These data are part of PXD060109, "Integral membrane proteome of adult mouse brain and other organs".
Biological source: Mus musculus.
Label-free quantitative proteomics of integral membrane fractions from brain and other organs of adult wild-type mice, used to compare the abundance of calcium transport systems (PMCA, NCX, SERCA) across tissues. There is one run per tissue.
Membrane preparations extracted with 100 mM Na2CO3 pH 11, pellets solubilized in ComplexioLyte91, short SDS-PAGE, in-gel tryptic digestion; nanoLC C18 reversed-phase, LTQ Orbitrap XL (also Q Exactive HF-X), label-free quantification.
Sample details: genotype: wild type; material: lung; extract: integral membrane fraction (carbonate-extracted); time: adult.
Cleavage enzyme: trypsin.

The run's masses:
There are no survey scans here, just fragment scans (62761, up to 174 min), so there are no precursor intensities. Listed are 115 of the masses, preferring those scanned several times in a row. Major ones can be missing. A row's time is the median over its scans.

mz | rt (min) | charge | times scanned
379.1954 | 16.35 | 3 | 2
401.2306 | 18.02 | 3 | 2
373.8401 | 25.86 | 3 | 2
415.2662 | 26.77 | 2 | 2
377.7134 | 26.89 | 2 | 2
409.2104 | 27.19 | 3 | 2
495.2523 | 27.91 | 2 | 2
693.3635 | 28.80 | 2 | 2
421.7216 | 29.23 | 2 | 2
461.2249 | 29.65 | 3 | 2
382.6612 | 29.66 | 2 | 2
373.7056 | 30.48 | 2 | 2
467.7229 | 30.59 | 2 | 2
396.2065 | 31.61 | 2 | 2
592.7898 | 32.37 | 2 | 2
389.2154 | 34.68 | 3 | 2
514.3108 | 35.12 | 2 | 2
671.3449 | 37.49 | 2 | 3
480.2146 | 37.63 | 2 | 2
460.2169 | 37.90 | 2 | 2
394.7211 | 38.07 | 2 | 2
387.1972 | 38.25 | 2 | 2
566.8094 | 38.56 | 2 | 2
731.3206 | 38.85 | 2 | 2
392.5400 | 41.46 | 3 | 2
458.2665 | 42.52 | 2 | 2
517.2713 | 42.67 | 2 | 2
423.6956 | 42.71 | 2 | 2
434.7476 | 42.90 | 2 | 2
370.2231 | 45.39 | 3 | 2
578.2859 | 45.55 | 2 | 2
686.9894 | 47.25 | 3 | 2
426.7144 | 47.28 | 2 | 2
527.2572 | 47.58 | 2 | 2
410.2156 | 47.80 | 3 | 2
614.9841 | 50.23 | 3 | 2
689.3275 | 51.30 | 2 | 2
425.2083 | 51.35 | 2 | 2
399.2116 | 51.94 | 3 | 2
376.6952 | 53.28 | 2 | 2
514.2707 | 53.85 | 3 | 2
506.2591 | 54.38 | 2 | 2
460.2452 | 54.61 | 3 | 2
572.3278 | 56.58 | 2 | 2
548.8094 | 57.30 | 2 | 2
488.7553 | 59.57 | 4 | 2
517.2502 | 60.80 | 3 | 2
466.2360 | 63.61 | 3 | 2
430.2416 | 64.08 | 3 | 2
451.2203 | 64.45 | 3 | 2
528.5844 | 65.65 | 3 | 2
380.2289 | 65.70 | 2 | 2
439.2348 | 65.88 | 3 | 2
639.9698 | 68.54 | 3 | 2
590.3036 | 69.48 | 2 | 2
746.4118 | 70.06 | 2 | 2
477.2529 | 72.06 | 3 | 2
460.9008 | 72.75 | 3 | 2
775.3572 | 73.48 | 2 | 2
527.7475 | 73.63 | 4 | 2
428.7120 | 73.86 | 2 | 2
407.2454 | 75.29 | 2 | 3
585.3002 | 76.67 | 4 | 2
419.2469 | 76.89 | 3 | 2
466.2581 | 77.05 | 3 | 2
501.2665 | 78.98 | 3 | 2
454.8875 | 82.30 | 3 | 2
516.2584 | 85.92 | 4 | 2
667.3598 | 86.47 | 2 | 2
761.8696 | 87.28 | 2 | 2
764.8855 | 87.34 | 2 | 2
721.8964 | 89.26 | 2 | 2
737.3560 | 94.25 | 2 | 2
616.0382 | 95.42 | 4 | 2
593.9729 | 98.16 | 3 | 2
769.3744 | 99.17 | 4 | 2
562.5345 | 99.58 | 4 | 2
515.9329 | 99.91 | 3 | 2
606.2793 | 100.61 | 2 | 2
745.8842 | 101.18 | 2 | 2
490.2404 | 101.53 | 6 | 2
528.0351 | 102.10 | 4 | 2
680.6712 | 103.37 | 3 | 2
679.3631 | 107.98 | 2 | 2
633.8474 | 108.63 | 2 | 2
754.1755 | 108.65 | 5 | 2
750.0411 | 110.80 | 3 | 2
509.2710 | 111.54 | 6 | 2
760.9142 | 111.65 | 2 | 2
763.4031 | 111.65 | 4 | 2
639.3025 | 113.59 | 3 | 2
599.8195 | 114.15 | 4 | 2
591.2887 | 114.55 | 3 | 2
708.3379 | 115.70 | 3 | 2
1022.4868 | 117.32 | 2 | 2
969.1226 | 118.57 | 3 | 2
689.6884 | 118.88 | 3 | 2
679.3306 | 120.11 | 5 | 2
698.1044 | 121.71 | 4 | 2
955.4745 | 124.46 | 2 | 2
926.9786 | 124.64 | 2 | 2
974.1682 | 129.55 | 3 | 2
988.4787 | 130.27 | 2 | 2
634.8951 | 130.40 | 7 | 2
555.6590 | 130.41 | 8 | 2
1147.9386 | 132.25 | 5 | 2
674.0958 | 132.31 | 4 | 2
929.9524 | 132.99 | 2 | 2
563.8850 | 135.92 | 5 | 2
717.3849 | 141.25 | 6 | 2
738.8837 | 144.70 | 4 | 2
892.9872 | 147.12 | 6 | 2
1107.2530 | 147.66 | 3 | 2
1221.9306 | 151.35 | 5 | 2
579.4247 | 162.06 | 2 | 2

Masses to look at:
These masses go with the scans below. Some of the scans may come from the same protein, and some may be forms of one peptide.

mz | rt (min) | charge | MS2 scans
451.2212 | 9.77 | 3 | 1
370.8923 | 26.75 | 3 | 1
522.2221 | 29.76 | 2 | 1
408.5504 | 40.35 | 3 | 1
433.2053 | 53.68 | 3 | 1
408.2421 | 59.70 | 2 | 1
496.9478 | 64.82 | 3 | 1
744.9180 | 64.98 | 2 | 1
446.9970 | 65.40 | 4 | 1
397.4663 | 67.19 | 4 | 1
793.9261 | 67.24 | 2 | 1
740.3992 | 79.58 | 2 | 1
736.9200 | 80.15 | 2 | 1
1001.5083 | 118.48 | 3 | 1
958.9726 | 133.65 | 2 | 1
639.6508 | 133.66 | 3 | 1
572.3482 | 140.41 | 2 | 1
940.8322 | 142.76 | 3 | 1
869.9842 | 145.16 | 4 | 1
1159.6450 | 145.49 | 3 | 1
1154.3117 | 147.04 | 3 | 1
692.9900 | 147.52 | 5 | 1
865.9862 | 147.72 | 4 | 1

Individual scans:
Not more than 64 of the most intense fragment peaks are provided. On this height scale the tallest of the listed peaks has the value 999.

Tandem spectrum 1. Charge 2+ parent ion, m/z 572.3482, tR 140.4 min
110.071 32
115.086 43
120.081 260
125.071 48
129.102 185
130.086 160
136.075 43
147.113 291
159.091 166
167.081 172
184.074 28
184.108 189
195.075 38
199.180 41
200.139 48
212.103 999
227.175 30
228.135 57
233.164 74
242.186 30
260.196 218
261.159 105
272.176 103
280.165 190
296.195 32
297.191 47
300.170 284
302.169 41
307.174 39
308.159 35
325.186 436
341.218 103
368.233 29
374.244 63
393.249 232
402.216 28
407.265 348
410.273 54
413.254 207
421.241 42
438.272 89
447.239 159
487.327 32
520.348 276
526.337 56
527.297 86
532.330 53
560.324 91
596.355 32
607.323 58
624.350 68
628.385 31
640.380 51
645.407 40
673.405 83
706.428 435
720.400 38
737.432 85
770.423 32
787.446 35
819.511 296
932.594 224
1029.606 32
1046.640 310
Fragment assignments: 120.081: immonium F, 129.102: y1-18, 130.086: y1-17, 147.113: y1, 159.091: immonium W, 184.108: a2, 195.075: b2-17, 199.180: internal LL-28, 200.139: internal NL-28, 212.103: b2, 227.175: internal LL, 228.135: internal NL, 233.164: internal LF-28, 242.186: y2-18, 260.196: y2, 261.159: internal LF, 272.176: internal LW-28, 297.191: a3, 300.170: internal LW, 307.174: b3-18, 308.159: b3-17, 325.186: b3, 341.218: internal NLL, 374.244: internal LFL, 407.265: y3, 410.273: a4, 413.254: internal LLW, 421.241: b4-17, 438.272: b4, 447.239: internal WLF, 520.348: y4, 526.337: internal LLWL, 527.297: internal NLLW, 560.324: internal LWLF, 596.355: a5, 607.323: b5-17, 624.350: b5, 706.428: y5, 720.400: b6-17, 737.432: b6, 819.511: y6, 932.594: y7, 1029.606: y8-17, 1046.640: y8
Ranking:
- PNLLWLFLK [near certain, 99%]
Source protein: Flavin-containing monooxygenase 3 (Fmo3, P97501)

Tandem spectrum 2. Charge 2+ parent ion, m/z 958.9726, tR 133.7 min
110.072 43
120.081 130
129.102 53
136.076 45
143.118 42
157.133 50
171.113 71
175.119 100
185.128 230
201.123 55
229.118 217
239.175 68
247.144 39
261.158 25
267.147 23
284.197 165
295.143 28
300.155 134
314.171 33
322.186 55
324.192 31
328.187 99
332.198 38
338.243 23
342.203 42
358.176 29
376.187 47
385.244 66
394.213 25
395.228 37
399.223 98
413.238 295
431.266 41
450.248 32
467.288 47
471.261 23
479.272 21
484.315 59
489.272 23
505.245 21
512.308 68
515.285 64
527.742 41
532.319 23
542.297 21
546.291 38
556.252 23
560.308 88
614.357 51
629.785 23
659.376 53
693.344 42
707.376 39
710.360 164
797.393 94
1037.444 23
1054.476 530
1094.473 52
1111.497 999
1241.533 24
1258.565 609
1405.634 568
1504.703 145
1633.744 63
Fragment assignments: 120.081: immonium F, 136.076: immonium Y, 143.118: internal AV-28, 157.133: a2, 171.113: internal AV, 175.119: y1, 185.128: b2, 201.123: internal VE-28, 229.118: internal VE, 247.144: internal VF, 267.147: internal FF-28, 284.197: b3, 295.143: internal FF, 300.155: internal AVE, 322.186: y2, 328.187: internal VEV, 358.176: internal EVF-18, 376.187: internal EVF, 385.244: a4, 394.213: internal VFF, 395.228: b4-18, 399.223: internal AVEV, 413.238: b4, 450.248: y3, 484.315: a5, 512.308: b5, 527.742: y8^2, 556.252: y9^2, 629.785: y10^2, 659.376: b6, 710.360: y5, 797.393: y6, 1037.444: y8-17, 1054.476: y8, 1094.473: y9-17, 1111.497: y9, 1241.533: y10-17, 1258.565: y10, 1405.634: y11, 1504.703: y12, 1633.744: y13
Ranking:
- LAVEVFFGPC[Carbamidomethyl]SPYQFR [near certain, 99%]
Source protein: Flavin-containing monooxygenase 3 (Fmo3, P97501)

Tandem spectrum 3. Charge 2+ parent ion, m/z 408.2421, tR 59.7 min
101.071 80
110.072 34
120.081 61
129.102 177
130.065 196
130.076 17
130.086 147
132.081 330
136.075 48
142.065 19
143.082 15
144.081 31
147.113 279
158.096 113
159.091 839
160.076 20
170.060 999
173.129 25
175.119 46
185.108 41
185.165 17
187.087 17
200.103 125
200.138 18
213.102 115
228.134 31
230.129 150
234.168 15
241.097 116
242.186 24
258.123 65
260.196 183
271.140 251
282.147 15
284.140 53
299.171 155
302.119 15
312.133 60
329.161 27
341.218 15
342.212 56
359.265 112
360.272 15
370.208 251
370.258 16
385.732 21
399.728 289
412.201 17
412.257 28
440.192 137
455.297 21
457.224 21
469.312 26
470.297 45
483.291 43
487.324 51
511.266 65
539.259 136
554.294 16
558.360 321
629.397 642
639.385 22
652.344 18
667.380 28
Fragment assignments: 101.071: immonium Q, 129.102: y1-18, 130.086: y1-17, 143.082: internal AA, 147.113: y1, 159.091: immonium W, 200.103: internal AQ, 200.138: internal QV-28, 228.134: internal QV, 230.129: a2, 242.186: y2-18, 258.123: b2, 260.196: y2, 271.140: internal AAQ, 299.171: internal AQV, 329.161: b3, 341.218: internal QVI, 359.265: y3, 370.208: internal AAQV, 399.728: prec-17^2, 412.257: internal AQVI, 440.192: b4-17, 457.224: b4, 469.312: y4-18, 470.297: y4-17, 487.324: y4, 539.259: b5-17, 558.360: y5, 629.397: y6, 652.344: b6-17
Ranking:
- WAAQVIK [near certain, 99%]
Source protein: Flavin-containing monooxygenase 3 (Fmo3, P97501)

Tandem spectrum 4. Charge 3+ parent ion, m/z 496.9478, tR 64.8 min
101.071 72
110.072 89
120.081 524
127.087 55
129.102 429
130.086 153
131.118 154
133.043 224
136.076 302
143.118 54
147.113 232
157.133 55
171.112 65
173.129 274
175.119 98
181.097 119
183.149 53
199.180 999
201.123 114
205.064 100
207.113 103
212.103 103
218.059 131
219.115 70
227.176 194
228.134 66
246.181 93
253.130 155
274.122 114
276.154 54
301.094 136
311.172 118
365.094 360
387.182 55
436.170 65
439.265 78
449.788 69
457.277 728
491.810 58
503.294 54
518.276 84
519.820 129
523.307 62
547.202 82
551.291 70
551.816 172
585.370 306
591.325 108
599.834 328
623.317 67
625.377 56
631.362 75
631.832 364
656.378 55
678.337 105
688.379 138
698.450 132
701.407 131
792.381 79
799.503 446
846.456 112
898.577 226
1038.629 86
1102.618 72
Fragment assignments: 129.102: y1-18, 130.086: y1-17, 133.043: immonium C(cam), 147.113: y1, 173.129: internal VT-28, 199.180: a2, 201.123: internal VT, 205.064: internal GM[Oxidation], 212.103: internal PN, 218.059: internal C[Carbamidomethyl]G, 227.176: b2, 246.181: y2, 274.122: internal LC[Carbamidomethyl], 311.172: internal PNV, 365.094: internal C[Carbamidomethyl]GM[Oxidation], 439.265: y4-18, 449.788: y8^2, 457.277: y4, 519.820: y10-64^2, 523.307: y9^2, 551.816: y10^2, 585.370: y5, 599.834: y11-64^2, 623.317: y11-17^2, 631.832: y11^2, 656.378: y12-64^2, 688.379: y12^2, 698.450: y6, 799.503: y7, 898.577: y8, 1038.629: y10-64, 1102.618: y10
Ranking:
- ILC[Carbamidomethyl]GM[Oxidation]VTIKPNVK [near certain, 99%]
Source protein: Flavin-containing monooxygenase 3 (Fmo3, P97501)

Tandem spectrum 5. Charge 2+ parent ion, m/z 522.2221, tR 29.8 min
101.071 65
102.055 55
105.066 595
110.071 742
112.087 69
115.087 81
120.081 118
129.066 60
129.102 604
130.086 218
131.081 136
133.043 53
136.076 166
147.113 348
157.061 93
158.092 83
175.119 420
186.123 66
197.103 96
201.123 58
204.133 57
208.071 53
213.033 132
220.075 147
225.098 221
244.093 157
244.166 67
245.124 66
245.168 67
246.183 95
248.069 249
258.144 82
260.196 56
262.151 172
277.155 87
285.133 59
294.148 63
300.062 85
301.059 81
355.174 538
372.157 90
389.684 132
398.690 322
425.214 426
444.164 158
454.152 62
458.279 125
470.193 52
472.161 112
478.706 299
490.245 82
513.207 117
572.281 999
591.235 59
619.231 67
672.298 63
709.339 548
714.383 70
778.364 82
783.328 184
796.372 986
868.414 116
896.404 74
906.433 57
Fragment assignments: 110.071: immonium H, 112.087: immonium R-17, 120.081: immonium F, 133.043: immonium C(cam), 136.076: immonium Y, 158.092: y1-17, 175.119: y1, 197.103: internal SH-28, 220.075: a2, 225.098: internal SH, 245.124: y2-17, 248.069: b2, 262.151: y2, 285.133: internal HF, 355.174: y5^2, 389.684: y6-18^2, 398.690: y6^2, 425.214: y3, 444.164: a4, 454.152: b4-18, 470.193: y7-17^2, 472.161: b4, 478.706: y7^2, 572.281: y4, 591.235: a5, 619.231: b5, 709.339: y5, 778.364: y6-18, 796.372: y6
Ranking:
- SC[Carbamidomethyl]SHFYSR [near certain, 99%]
Source protein: Flavin-containing monooxygenase 3 (Fmo3, P97501)

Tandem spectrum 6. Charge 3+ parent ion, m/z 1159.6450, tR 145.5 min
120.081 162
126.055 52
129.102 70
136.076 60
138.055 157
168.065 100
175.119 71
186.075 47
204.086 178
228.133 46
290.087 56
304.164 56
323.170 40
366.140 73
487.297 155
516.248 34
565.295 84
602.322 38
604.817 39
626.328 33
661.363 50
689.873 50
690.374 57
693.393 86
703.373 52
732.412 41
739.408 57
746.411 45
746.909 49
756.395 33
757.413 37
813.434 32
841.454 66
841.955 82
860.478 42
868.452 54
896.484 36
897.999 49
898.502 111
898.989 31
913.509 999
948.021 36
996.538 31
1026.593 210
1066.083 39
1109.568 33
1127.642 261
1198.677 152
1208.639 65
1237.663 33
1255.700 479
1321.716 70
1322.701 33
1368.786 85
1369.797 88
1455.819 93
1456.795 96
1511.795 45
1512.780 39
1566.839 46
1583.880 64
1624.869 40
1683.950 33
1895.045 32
Fragment assignments: 120.081: immonium F, 129.102: a2, 175.119: y1, 228.133: internal VQ, 304.164: b3, 323.170: internal PPQ, 487.297: y4, 516.248: internal PTM[Oxidation]AV, 565.295: internal PPQLE, 602.322: y5, 626.328: b6, 693.393: internal PPQLEK, 703.373: y6, 739.408: b7, 756.395: b14^2, 841.454: b16^2, 841.955: b16^2 isotope, 868.452: b8, 896.484: y8-17, 897.999: b17^2, 898.502: y17^2, 913.509: y8, 996.538: b9, 1026.593: y9, 1127.642: y10, 1198.677: y11, 1255.700: y12, 1322.701: b26-17^2, 1368.786: y13, 1369.797: y13 isotope, 1455.819: y14, 1511.795: b14, 1566.839: y15-17, 1583.880: y15, 1624.869: b15
Ranking:
- GVFPPQLEKPTM[Oxidation]AVIGLVQSLGATIPITDLQAR [near certain, 99%]
Source protein: Flavin-containing monooxygenase 3 (Fmo3, P97501)

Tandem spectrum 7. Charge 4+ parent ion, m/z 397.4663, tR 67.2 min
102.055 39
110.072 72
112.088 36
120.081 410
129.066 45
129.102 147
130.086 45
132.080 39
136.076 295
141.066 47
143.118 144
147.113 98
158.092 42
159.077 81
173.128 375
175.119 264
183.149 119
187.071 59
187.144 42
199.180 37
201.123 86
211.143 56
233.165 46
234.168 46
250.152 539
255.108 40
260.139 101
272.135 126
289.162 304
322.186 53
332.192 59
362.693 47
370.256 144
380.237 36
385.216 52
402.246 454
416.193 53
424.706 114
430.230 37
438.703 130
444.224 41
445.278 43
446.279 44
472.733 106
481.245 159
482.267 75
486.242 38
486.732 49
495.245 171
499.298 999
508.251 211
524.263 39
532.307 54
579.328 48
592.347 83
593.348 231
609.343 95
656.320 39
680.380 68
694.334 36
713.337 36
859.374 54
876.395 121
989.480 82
Fragment assignments: 102.055: immonium E, 110.072: immonium H, 112.088: immonium R-17, 120.081: immonium F, 136.076: immonium Y, 158.092: y1-17, 175.119: y1, 183.149: internal PL-28, 211.143: internal PL, 250.152: y4^2, 272.135: y2-17, 289.162: y2, 385.216: y3-17, 402.246: y3, 438.703: b7^2, 482.267: y4-17, 486.242: b8-18^2, 486.732: b8-17^2, 495.245: b8^2, 499.298: y4, 524.263: b4-18, 656.320: b5, 859.374: b7-17, 876.395: b7, 989.480: b8
Ranking:
- FKHENYGLVPLNR [near certain, 98%]
Source protein: Flavin-containing monooxygenase 3 (Fmo3, P97501)

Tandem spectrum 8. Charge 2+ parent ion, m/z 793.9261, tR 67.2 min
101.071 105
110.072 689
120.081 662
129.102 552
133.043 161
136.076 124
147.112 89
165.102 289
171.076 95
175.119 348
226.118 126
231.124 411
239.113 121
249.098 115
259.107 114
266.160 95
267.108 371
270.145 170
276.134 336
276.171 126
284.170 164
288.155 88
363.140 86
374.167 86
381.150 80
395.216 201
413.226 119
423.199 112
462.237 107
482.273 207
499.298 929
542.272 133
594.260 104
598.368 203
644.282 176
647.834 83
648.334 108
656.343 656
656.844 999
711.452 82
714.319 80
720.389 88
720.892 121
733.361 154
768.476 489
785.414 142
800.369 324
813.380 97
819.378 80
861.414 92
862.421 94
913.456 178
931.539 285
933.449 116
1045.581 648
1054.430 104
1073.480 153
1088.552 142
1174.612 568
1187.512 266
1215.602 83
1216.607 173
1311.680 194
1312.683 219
Fragment assignments: 110.072: immonium H, 120.081: immonium F, 136.076: immonium Y, 175.119: y1, 239.113: internal HE-28, 249.098: internal HE-18, 266.160: internal KH, 267.108: internal HE, 276.171: b2, 363.140: internal HEN-18, 381.150: internal HEN, 395.216: b3-18, 413.226: b3, 482.273: y4-17, 499.298: y4, 542.272: b4, 598.368: y5, 647.834: y11-17^2, 648.334: y11-17^2 isotope, 656.343: y11^2, 656.844: y11^2 isotope, 711.452: y6, 720.389: y12^2, 720.892: y12^2 isotope, 768.476: y7, 785.414: prec-17^2, 819.378: b6, 931.539: y8, 1045.581: y9, 1088.552: b9, 1174.612: y10, 1311.680: y11, 1312.683: y11 isotope
Ranking:
- FKHENYGLVPLNR [near certain, 99%]
Source protein: Flavin-containing monooxygenase 3 (Fmo3, P97501)

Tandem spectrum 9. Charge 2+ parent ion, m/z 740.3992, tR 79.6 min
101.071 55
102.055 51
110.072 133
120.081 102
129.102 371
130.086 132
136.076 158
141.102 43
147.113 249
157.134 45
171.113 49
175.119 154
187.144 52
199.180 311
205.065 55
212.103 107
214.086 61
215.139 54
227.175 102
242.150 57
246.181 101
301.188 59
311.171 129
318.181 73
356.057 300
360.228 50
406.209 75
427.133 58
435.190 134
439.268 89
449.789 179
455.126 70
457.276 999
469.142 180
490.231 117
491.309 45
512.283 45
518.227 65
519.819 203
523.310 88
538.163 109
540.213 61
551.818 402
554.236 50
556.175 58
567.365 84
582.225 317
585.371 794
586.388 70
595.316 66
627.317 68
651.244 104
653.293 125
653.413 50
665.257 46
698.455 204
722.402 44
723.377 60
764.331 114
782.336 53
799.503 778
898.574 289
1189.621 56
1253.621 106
Against scan 4, this peptide measures about 9.04 Da lighter. Recurring here: scan 4's y4, y5, y6, y7, y8, y8^2, y9^2 and y10^2. Moved by the same mass, divided by the ion's charge: that scan's y11^2 to 627.317.
Fragment assignments: 129.102: y1-18, 130.086: y1-17, 147.113: y1, 187.144: internal TI-28, 199.180: a2, 205.065: internal GM[Oxidation], 212.103: internal PN, 215.139: internal TI, 227.175: b2, 246.181: y2, 311.171: internal PNV, 356.057: internal C[Trioxidation]GM[Oxidation], 360.228: y3, 435.190: b4, 439.268: y4-18, 449.789: y8^2, 455.126: internal C[Trioxidation]GM[Oxidation]V, 457.276: y4, 469.142: internal LC[Trioxidation]GM[Oxidation], 491.309: y9-64^2, 518.227: b5-64, 519.819: y10-64^2, 523.310: y9^2, 551.818: y10^2, 582.225: b5, 585.371: y5, 595.316: y11-64^2, 627.317: y11^2, 698.455: y6, 764.331: b7-18, 782.336: b7, 799.503: y7, 898.574: y8, 1189.621: y11-64, 1253.621: y11
Ranking:
- ILC[Trioxidation]GM[Oxidation]VTIKPNVK [very likely, 90%]
Source protein: Flavin-containing monooxygenase 3 (Fmo3, P97501)

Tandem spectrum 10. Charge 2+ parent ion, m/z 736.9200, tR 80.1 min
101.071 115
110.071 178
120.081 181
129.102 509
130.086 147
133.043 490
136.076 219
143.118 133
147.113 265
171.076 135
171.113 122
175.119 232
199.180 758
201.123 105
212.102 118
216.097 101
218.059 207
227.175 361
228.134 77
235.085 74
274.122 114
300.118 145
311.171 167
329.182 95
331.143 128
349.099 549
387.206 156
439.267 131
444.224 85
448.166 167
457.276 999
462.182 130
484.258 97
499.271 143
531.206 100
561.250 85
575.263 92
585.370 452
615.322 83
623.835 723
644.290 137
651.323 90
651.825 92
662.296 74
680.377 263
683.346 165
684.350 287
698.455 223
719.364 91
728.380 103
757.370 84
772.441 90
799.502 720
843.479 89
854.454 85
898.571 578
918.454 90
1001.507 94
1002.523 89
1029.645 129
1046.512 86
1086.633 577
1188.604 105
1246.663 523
Against scan 4, this peptide measures about 16.00 Da lighter. Recurring here: that scan's b2, y1, y4, y5, y6, y7 and y8. Moved by the same mass, divided by the ion's charge: that scan's y10 to 1086.633, y11^2 to 623.835, y12^2 to 680.377.
Fragment assignments: 129.102: y1-18, 130.086: y1-17, 133.043: immonium C(cam), 147.113: y1, 199.180: a2, 201.123: internal VT, 212.102: internal PN, 218.059: internal C[Carbamidomethyl]G, 227.175: b2, 274.122: internal LC[Carbamidomethyl], 311.171: internal PNV, 331.143: internal LC[Carbamidomethyl]G, 349.099: internal C[Carbamidomethyl]GM, 387.206: b3, 439.267: y4-18, 444.224: b4, 448.166: internal C[Carbamidomethyl]GMV, 457.276: y4, 462.182: internal LC[Carbamidomethyl]GM, 575.263: b5, 585.370: y5, 615.322: y11-17^2, 623.835: y11^2, 680.377: y12^2, 698.455: y6, 757.370: b7-18, 799.502: y7, 898.571: y8, 1086.633: y10, 1246.663: y11
Ranking:
- ILC[Carbamidomethyl]GMVTIKPNVK [near certain, 99%]
Source protein: Flavin-containing monooxygenase 3 (Fmo3, P97501)

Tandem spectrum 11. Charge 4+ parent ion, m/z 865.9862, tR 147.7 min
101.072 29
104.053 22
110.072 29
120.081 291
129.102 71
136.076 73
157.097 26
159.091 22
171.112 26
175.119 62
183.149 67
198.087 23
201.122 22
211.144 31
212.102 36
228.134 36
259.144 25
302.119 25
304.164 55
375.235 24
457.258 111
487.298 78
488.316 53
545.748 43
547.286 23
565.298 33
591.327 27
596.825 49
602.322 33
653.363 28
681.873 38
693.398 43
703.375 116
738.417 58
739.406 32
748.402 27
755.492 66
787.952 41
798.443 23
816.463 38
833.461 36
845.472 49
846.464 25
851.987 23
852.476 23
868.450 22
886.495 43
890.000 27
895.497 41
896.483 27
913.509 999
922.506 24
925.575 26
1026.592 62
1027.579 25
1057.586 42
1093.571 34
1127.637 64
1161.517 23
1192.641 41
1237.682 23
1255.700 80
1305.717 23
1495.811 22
Against scan 6, the neutral mass is about 16.00 Da lighter. Recurring here: scan 6's y1, y4, y5, y6, y8, y9, y10 and y12. Moved by the same mass, divided by the ion's charge: that scan's b14 to 1495.811, b14^2 to 748.402, b16^2 to 833.461, b17^2 to 890.000.
Fragment assignments: 101.072: immonium Q, 104.053: immonium M, 120.081: immonium F, 129.102: a2, 157.097: b2, 171.112: internal AV, 175.119: y1, 183.149: internal IP-28, 201.122: internal SL, 211.144: internal IP, 228.134: internal VQ, 304.164: b3, 457.258: y8^2, 487.298: y4, 565.298: internal PPQLE, 591.327: y11-17^2, 602.322: y5, 703.375: y6, 739.406: b7, 748.402: b14^2, 798.443: y7-18, 816.463: y7, 833.461: b16^2, 868.450: b8, 890.000: b17^2, 895.497: y8-18, 896.483: y8-17, 913.509: y8, 1026.592: y9, 1127.637: y10, 1237.682: y12-18, 1255.700: y12, 1495.811: b14
Ranking:
- GVFPPQLEKPTMAVIGLVQSLGATIPITDLQAR [near certain, 99%]
Source protein: Flavin-containing monooxygenase 3 (Fmo3, P97501)

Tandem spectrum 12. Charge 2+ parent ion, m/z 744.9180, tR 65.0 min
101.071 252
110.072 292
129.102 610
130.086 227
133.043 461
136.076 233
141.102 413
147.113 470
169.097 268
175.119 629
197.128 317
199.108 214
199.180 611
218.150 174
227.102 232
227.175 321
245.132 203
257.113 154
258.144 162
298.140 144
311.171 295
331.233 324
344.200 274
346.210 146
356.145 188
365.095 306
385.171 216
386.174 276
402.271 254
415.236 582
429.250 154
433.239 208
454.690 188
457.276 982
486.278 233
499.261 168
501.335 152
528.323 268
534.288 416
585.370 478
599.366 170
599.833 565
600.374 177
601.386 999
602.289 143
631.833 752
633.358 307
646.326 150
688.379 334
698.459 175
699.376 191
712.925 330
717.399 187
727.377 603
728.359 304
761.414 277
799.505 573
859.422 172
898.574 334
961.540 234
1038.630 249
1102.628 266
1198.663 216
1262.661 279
Same neutral mass as scan 4, in a different charge state and at about the same time. Shared peaks include that scan's y4, y5, y6, y7, y8, y10, y11^2 and y12^2.
Fragment assignments: 129.102: y1-18, 130.086: y1-17, 133.043: immonium C(cam), 147.113: y1, 199.180: a2, 227.175: b2, 311.171: internal PNV, 365.095: internal C[Carbamidomethyl]GM[Oxidation], 457.276: y4, 585.370: y5, 599.833: y11-64^2, 631.833: y11^2, 688.379: y12^2, 698.459: y6, 727.377: b7-64, 799.505: y7, 898.574: y8, 1038.630: y10-64, 1102.628: y10, 1198.663: y11-64, 1262.661: y11
Ranking:
- ILC[Carbamidomethyl]GM[Oxidation]VTIKPNVK [near certain, 99%]
Source protein: Flavin-containing monooxygenase 3 (Fmo3, P97501)

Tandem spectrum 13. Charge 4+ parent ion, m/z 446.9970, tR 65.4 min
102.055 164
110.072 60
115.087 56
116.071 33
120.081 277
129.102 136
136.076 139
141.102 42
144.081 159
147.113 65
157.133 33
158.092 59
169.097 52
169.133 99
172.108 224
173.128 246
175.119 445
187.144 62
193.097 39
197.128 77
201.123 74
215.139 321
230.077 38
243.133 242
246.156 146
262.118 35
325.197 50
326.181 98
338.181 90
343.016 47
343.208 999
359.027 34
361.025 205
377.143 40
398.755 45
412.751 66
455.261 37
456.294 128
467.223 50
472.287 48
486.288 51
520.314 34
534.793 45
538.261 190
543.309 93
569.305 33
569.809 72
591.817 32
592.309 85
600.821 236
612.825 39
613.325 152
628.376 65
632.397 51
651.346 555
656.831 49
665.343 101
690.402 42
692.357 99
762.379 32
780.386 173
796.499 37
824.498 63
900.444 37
Fragment assignments: 102.055: immonium E, 120.081: immonium F, 141.102: internal PA-28, 158.092: y1-17, 169.097: internal PA, 172.108: y3^2, 175.119: y1, 187.144: a2, 197.128: b2-18, 215.139: b2, 230.077: internal ND, 243.133: internal EL, 246.156: y2, 262.118: internal FN, 325.197: y3-18, 326.181: y3-17, 343.208: y3, 377.143: internal FND, 412.751: b7^2, 456.294: y4, 486.288: b8^2, 534.793: b9-17^2, 543.309: b9^2, 591.817: b10-18^2, 592.309: b10-17^2, 600.821: b10^2, 628.376: b5, 656.831: b11-17^2, 665.343: b11^2, 796.499: a7, 824.498: b7
Ranking:
- TLRKEPVFNDELPAR [near certain, 99%]
Source protein: Flavin-containing monooxygenase 3 (Fmo3, P97501)

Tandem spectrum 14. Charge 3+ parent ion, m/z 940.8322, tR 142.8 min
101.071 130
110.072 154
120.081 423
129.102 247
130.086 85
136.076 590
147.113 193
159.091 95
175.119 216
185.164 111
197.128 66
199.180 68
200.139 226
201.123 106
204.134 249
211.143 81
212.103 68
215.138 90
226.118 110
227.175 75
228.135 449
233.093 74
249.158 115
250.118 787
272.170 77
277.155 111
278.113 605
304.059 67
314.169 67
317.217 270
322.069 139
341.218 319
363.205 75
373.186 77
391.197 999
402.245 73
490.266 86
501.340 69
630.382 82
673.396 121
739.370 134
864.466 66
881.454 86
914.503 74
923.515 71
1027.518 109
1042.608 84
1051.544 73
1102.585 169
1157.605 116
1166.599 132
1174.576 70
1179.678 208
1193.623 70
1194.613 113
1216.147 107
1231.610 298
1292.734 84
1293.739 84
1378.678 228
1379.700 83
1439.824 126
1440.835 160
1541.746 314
Fragment assignments: 101.071: immonium Q, 110.072: immonium H, 120.081: immonium F, 129.102: y1-18, 130.086: y1-17, 136.076: immonium Y, 147.113: y1, 199.180: internal LL-28, 200.139: internal VQ-28, 204.134: y2, 227.175: internal LL, 228.135: internal VQ, 249.158: internal YL-28, 250.118: a2, 277.155: internal YL, 278.113: b2, 314.169: internal LEA, 317.217: y3, 341.218: internal LVQ, 363.205: a3, 373.186: b3-18, 391.197: b3, 490.266: b4, 501.340: y5, 630.382: y6, 1042.608: y10, 1157.605: y20-17^2, 1179.678: y11, 1439.824: y13, 1440.835: y13 isotope
Ranking:
- NYLVQTEEQYIFIHDALLEAILGK [near certain, 99%]
Source protein: Receptor-type tyrosine-protein phosphatase gamma (Ptprg, Q05909)

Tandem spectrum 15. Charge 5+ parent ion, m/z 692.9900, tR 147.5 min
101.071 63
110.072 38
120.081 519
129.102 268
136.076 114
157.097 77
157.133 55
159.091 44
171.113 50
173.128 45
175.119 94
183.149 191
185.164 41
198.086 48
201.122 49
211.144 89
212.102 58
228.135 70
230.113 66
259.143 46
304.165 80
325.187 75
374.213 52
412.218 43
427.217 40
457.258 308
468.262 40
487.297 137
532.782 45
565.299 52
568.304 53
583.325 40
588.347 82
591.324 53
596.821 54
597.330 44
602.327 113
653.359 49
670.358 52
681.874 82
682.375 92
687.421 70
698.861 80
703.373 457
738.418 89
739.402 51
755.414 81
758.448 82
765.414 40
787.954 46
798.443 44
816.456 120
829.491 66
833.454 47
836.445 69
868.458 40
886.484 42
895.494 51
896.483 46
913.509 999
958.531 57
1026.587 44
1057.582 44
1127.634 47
Same neutral mass as scan 11, at another charge and at about the same time. Recurring here: that scan's y4, y5, y6, y7, y8, y8^2, y9 and y10.
Fragment assignments: 101.071: immonium Q, 120.081: immonium F, 129.102: a2, 157.097: b2, 171.113: internal AV, 173.128: internal SL-28, 175.119: y1, 183.149: internal IP-28, 201.122: internal SL, 211.144: internal IP, 212.102: internal GAT-18, 228.135: internal VQ, 230.113: internal GAT, 304.165: b3, 374.213: y3, 427.217: internal PITD, 457.258: y8^2, 487.297: y4, 565.299: internal PPQLE, 591.324: y11-17^2, 602.327: y5, 698.861: b13^2, 703.373: y6, 798.443: y7-18, 816.456: y7, 833.454: b16^2, 868.458: b8, 895.494: y8-18, 896.483: y8-17, 913.509: y8, 1026.587: y9, 1127.634: y10
Ranking:
- GVFPPQLEKPTMAVIGLVQSLGATIPITDLQAR [very likely, 90%]
Source protein: Flavin-containing monooxygenase 3 (Fmo3, P97501)

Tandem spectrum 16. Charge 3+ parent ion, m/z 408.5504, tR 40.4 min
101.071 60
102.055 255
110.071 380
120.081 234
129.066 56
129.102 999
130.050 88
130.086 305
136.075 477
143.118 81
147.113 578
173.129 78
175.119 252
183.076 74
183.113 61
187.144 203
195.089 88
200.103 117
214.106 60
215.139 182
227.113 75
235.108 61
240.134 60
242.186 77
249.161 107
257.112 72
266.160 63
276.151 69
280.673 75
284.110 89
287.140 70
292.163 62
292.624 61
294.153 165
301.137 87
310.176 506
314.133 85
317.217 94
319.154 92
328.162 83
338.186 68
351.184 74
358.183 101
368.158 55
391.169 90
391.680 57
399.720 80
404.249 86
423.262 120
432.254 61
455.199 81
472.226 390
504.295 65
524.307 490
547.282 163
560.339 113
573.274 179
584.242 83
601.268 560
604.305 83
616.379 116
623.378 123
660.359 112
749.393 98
Fragment assignments: 102.055: immonium E, 129.102: y1-18, 130.086: y1-17, 136.075: immonium Y, 147.113: y1, 227.113: b2-17, 292.163: y2-18, 292.624: b5-17^2, 301.137: b5^2, 310.176: y2, 358.183: b3, 423.262: y3, 455.199: b4-17, 472.226: b4, 524.307: y4, 573.274: a5, 584.242: b5-17, 601.268: b5, 623.378: y5
Ranking:
- SRNNEVTLYK [near certain, 99%]
Source protein: Flavin-containing monooxygenase 3 (Fmo3, P97501)

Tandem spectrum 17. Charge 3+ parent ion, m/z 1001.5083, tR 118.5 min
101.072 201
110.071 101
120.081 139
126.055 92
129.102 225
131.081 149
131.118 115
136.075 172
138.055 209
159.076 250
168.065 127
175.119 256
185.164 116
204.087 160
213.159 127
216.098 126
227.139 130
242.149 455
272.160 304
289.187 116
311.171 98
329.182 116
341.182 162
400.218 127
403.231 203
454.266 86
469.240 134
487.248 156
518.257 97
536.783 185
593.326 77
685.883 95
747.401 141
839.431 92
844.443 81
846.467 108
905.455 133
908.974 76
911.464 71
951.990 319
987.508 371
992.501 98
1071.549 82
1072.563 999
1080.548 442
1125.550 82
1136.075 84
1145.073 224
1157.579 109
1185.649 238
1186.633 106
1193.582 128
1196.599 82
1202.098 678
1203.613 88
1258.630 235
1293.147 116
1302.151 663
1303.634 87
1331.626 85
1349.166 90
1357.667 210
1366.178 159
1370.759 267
Fragment assignments: 101.072: immonium Q, 131.081: a2, 159.076: b2, 175.119: y1, 216.098: internal QS, 242.149: internal LQ, 272.160: b3, 311.171: internal LQS-18, 329.182: internal LQS, 400.218: b4, 403.231: y3, 469.240: b5-18, 487.248: b5, 518.257: y4, 536.783: y9^2, 593.326: y10^2, 685.883: y12^2, 747.401: y6, 844.443: y15^2, 846.467: y7, 951.990: y17^2, 987.508: y18^2, 1071.549: y19-18^2, 1072.563: y9, 1080.548: y19^2, 1136.075: y20-18^2, 1145.073: y20^2, 1185.649: y10, 1193.582: y21-17^2, 1202.098: y21^2, 1258.630: y22^2, 1293.147: y23-18^2, 1302.151: y23^2, 1357.667: y24-17^2, 1366.178: y24^2, 1370.759: y12
Ranking:
- SALQSINEWASQTTDGKLPEVTKDVER [near certain, 99%]
Source protein: Serpin H1 (Serpinh1, P19324)

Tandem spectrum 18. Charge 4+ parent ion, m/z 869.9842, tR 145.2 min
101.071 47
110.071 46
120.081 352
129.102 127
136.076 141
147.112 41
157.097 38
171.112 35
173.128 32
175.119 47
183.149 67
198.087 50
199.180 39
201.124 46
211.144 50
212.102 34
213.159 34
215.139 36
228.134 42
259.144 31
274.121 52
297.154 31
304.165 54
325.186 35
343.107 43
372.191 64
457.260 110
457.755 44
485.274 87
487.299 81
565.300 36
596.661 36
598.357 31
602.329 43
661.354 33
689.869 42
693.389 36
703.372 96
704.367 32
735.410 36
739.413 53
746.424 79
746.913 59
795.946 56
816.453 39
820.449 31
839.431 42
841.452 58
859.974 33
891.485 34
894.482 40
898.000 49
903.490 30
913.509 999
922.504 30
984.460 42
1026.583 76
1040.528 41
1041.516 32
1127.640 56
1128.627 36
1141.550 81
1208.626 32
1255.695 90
The same neutral mass as scan 6, at another charge and at about the same time. Recurring here: that scan's y1, y4, y5, y6, y8, y9, y10 and y12.
Fragment assignments: 101.071: immonium Q, 120.081: immonium F, 129.102: a2, 157.097: b2, 171.112: internal AV, 173.128: internal SL-28, 175.119: y1, 183.149: internal IP-28, 201.124: internal SL, 211.144: internal IP, 213.159: internal VI, 215.139: internal TI, 228.134: internal VQ, 304.165: b3, 457.260: y8^2, 487.299: y4, 565.300: internal PPQLE, 602.329: y5, 693.389: internal PPQLEK, 703.372: y6, 739.413: b7, 816.453: y7, 841.452: b16^2, 898.000: b17^2, 913.509: y8, 1026.583: y9, 1127.640: y10, 1255.695: y12
Ranking:
- GVFPPQLEKPTM[Oxidation]AVIGLVQSLGATIPITDLQAR [very likely, 90%]
Source protein: Flavin-containing monooxygenase 3 (Fmo3, P97501)

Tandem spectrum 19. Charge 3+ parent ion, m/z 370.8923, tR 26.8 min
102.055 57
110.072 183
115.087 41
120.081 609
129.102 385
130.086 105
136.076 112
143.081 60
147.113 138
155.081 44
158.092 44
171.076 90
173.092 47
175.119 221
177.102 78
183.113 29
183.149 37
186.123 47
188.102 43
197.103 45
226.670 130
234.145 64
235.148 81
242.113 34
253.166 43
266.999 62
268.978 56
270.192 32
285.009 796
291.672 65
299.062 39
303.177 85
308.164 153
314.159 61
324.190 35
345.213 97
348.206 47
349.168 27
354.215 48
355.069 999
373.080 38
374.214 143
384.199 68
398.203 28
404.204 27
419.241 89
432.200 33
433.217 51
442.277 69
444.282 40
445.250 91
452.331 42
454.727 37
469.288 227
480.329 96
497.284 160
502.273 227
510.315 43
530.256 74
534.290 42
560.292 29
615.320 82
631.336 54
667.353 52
Fragment assignments: 129.102: y1-18, 130.086: y1-17, 147.113: y1, 175.119: b3-18^2, 234.145: y2, 253.166: b2-17, 270.192: b2, 349.168: y3, 452.331: a4, 480.329: b4, 534.290: y5, 631.336: y6
Ranking:
- LRPLPGKDSK [very likely, 90%]
Source protein: Receptor-type tyrosine-protein phosphatase gamma (Ptprg, Q05909)

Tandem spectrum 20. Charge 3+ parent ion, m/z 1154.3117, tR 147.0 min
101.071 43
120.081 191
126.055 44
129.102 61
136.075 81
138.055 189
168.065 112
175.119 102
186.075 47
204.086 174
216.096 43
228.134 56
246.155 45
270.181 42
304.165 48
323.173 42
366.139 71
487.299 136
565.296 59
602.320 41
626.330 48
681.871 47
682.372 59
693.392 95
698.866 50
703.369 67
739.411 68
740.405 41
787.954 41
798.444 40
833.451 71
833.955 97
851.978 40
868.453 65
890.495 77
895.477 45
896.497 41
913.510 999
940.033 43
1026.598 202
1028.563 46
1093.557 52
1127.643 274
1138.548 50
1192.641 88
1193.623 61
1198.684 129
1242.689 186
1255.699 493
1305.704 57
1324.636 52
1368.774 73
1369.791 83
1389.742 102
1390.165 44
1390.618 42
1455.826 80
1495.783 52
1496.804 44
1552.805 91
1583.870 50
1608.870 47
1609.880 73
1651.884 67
The same neutral mass as scan 15, at another charge and at about the same time. The peaks in common include scan 15's b16^2, y1, y4, y5, y6, y8, y9 and y10.
Fragment assignments: 101.071: immonium Q, 120.081: immonium F, 129.102: a2, 175.119: y1, 216.096: internal QS, 228.134: internal VQ, 246.155: y2, 270.181: internal VIG, 304.165: b3, 323.173: internal PPQ, 487.299: y4, 565.296: internal PPQLE, 602.320: y5, 626.330: b6, 693.392: internal PPQLEK, 698.866: b13^2, 703.369: y6, 739.411: b7, 798.444: y7-18, 833.451: b16^2, 833.955: b16^2 isotope, 868.453: b8, 896.497: y8-17, 913.510: y8, 1026.598: y9, 1127.643: y10, 1198.684: y11, 1255.699: y12, 1368.774: y13, 1455.826: y14, 1495.783: b14, 1583.870: y15, 1608.870: b15, 1609.880: b15 isotope
Ranking:
- GVFPPQLEKPTMAVIGLVQSLGATIPITDLQAR [near certain, 99%]
Source protein: Flavin-containing monooxygenase 3 (Fmo3, P97501)

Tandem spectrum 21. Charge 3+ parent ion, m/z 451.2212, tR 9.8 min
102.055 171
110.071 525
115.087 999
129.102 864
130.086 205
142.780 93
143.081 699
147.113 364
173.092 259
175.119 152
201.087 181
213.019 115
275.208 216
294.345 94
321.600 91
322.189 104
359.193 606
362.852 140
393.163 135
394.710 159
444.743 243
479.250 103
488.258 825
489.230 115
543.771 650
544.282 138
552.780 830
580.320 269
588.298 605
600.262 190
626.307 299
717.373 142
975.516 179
Fragment assignments: no assignments
Ranking: unknown

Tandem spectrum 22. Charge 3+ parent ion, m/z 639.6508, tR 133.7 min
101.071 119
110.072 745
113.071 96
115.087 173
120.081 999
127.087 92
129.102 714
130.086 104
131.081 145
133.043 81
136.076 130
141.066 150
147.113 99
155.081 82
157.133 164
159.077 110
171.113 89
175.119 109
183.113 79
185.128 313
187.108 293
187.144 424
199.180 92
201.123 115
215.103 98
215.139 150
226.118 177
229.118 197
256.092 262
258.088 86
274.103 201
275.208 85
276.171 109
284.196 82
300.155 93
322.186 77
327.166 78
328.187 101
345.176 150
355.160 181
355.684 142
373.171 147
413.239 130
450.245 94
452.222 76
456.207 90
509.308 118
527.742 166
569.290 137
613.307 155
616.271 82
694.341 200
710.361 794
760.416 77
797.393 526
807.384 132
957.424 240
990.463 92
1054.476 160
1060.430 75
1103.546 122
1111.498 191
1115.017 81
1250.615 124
The same neutral mass as scan 2, at another charge and at about the same time. The peaks in common include that scan's y1, y2, y3, y5, y6, y8, y8^2 and y9.
Fragment assignments: 101.071: immonium Q, 120.081: immonium F, 133.043: immonium C(cam), 136.076: immonium Y, 157.133: a2, 175.119: y1, 185.128: b2, 284.196: b3, 300.155: internal AVE, 322.186: y2, 328.187: internal VEV, 355.684: y5^2, 413.239: b4, 450.245: y3, 527.742: y8^2, 613.307: y4, 710.361: y5, 797.393: y6, 957.424: y7, 1054.476: y8, 1111.498: y9
Ranking:
- LAVEVFFGPC[Carbamidomethyl]SPYQFR [near certain, 99%]
Source protein: Flavin-containing monooxygenase 3 (Fmo3, P97501)

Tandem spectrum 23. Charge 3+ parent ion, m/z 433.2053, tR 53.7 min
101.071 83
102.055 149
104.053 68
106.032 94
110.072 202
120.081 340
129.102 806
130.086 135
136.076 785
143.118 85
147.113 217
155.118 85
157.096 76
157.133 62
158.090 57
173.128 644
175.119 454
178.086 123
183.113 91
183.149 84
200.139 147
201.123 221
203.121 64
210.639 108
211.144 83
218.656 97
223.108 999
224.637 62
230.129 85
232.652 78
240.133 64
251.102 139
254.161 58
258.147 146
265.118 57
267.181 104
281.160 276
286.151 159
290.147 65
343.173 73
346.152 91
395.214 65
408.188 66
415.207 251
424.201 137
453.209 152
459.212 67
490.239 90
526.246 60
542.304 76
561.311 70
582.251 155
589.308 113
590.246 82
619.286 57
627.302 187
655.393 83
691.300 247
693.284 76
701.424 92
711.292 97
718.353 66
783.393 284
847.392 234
Fragment assignments: 104.053: immonium M, 110.072: immonium H, 136.076: immonium Y, 158.090: y1-17, 175.119: y1, 223.108: a2, 240.133: internal TVG-18, 251.102: b2, 258.147: internal TVG, 346.152: y5^2, 395.214: y3-64, 424.201: y7^2, 459.212: y3, 590.246: y4, 627.302: y5-64, 691.300: y5, 783.393: y7-64, 847.392: y7
Ranking:
- SYTVGVTMM[Oxidation]HR [very likely, 95%]
- SYTVGVTM[Oxidation]MHR [long shot, 5%]
The doubt is over which residue is modified.
Source protein: Serpin H1 (Serpinh1, P19324)
Further peaks fit a co-eluting peptide: ADRFVEEYDR (3+, m/z 433.87): 290.147: y2, 343.173: b3, 453.209: y3, 490.239: b4, 582.251: y4, 589.308: b5, 711.292: y5, 718.353: b6

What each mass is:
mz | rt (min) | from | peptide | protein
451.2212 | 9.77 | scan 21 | unknown | -
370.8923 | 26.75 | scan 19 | LRPLPGKDSK | Ptprg
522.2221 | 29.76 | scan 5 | SC[Carbamidomethyl]SHFYSR | Fmo3
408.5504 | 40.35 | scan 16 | SRNNEVTLYK | Fmo3
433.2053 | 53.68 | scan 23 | SYTVGVTMM[Oxidation]HR (site uncertain) | Serpinh1
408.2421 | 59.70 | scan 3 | WAAQVIK | Fmo3
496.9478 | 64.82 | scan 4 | ILC[Carbamidomethyl]GM[Oxidation]VTIKPNVK | Fmo3
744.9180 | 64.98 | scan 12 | ILC[Carbamidomethyl]GM[Oxidation]VTIKPNVK | Fmo3
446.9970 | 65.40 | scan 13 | TLRKEPVFNDELPAR | Fmo3
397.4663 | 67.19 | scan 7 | FKHENYGLVPLNR | Fmo3
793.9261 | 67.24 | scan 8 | FKHENYGLVPLNR | Fmo3
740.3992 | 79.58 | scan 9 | ILC[Trioxidation]GM[Oxidation]VTIKPNVK | Fmo3
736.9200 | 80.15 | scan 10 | ILC[Carbamidomethyl]GMVTIKPNVK | Fmo3
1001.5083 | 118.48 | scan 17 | SALQSINEWASQTTDGKLPEVTKDVER | Serpinh1
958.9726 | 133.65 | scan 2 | LAVEVFFGPC[Carbamidomethyl]SPYQFR | Fmo3
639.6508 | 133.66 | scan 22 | LAVEVFFGPC[Carbamidomethyl]SPYQFR | Fmo3
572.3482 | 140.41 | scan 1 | PNLLWLFLK | Fmo3
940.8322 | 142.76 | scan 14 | NYLVQTEEQYIFIHDALLEAILGK | Ptprg
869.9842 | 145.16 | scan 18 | GVFPPQLEKPTM[Oxidation]AVIGLVQSLGATIPITDLQAR | Fmo3
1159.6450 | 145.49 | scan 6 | GVFPPQLEKPTM[Oxidation]AVIGLVQSLGATIPITDLQAR | Fmo3
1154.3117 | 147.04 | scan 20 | GVFPPQLEKPTMAVIGLVQSLGATIPITDLQAR | Fmo3
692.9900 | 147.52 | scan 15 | GVFPPQLEKPTMAVIGLVQSLGATIPITDLQAR | Fmo3
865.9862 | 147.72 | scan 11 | GVFPPQLEKPTMAVIGLVQSLGATIPITDLQAR | Fmo3

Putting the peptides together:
- Scans 1, 2, 3, 4, 5, 6, 7, 8, 9, 10, 11, 12, 13, 15, 16, 18, 20 and 22: 9 peptides of Flavin-containing monooxygenase 3 (Fmo3, P97501). These scans cover residues 264-304, 345-394, 445-453, 457-472 and 508-515 of its 534 residues.
- Scans 14 and 19: 2 peptides of Receptor-type tyrosine-protein phosphatase gamma (Ptprg, Q05909). These scans cover residues 890-899 and 1097-1120 of its 1442 residues.
- Scans 17 and 23: 2 peptides of Serpin H1 (Serpinh1, P19324). These scans cover residues 167-193 and 228-238 of its 417 residues.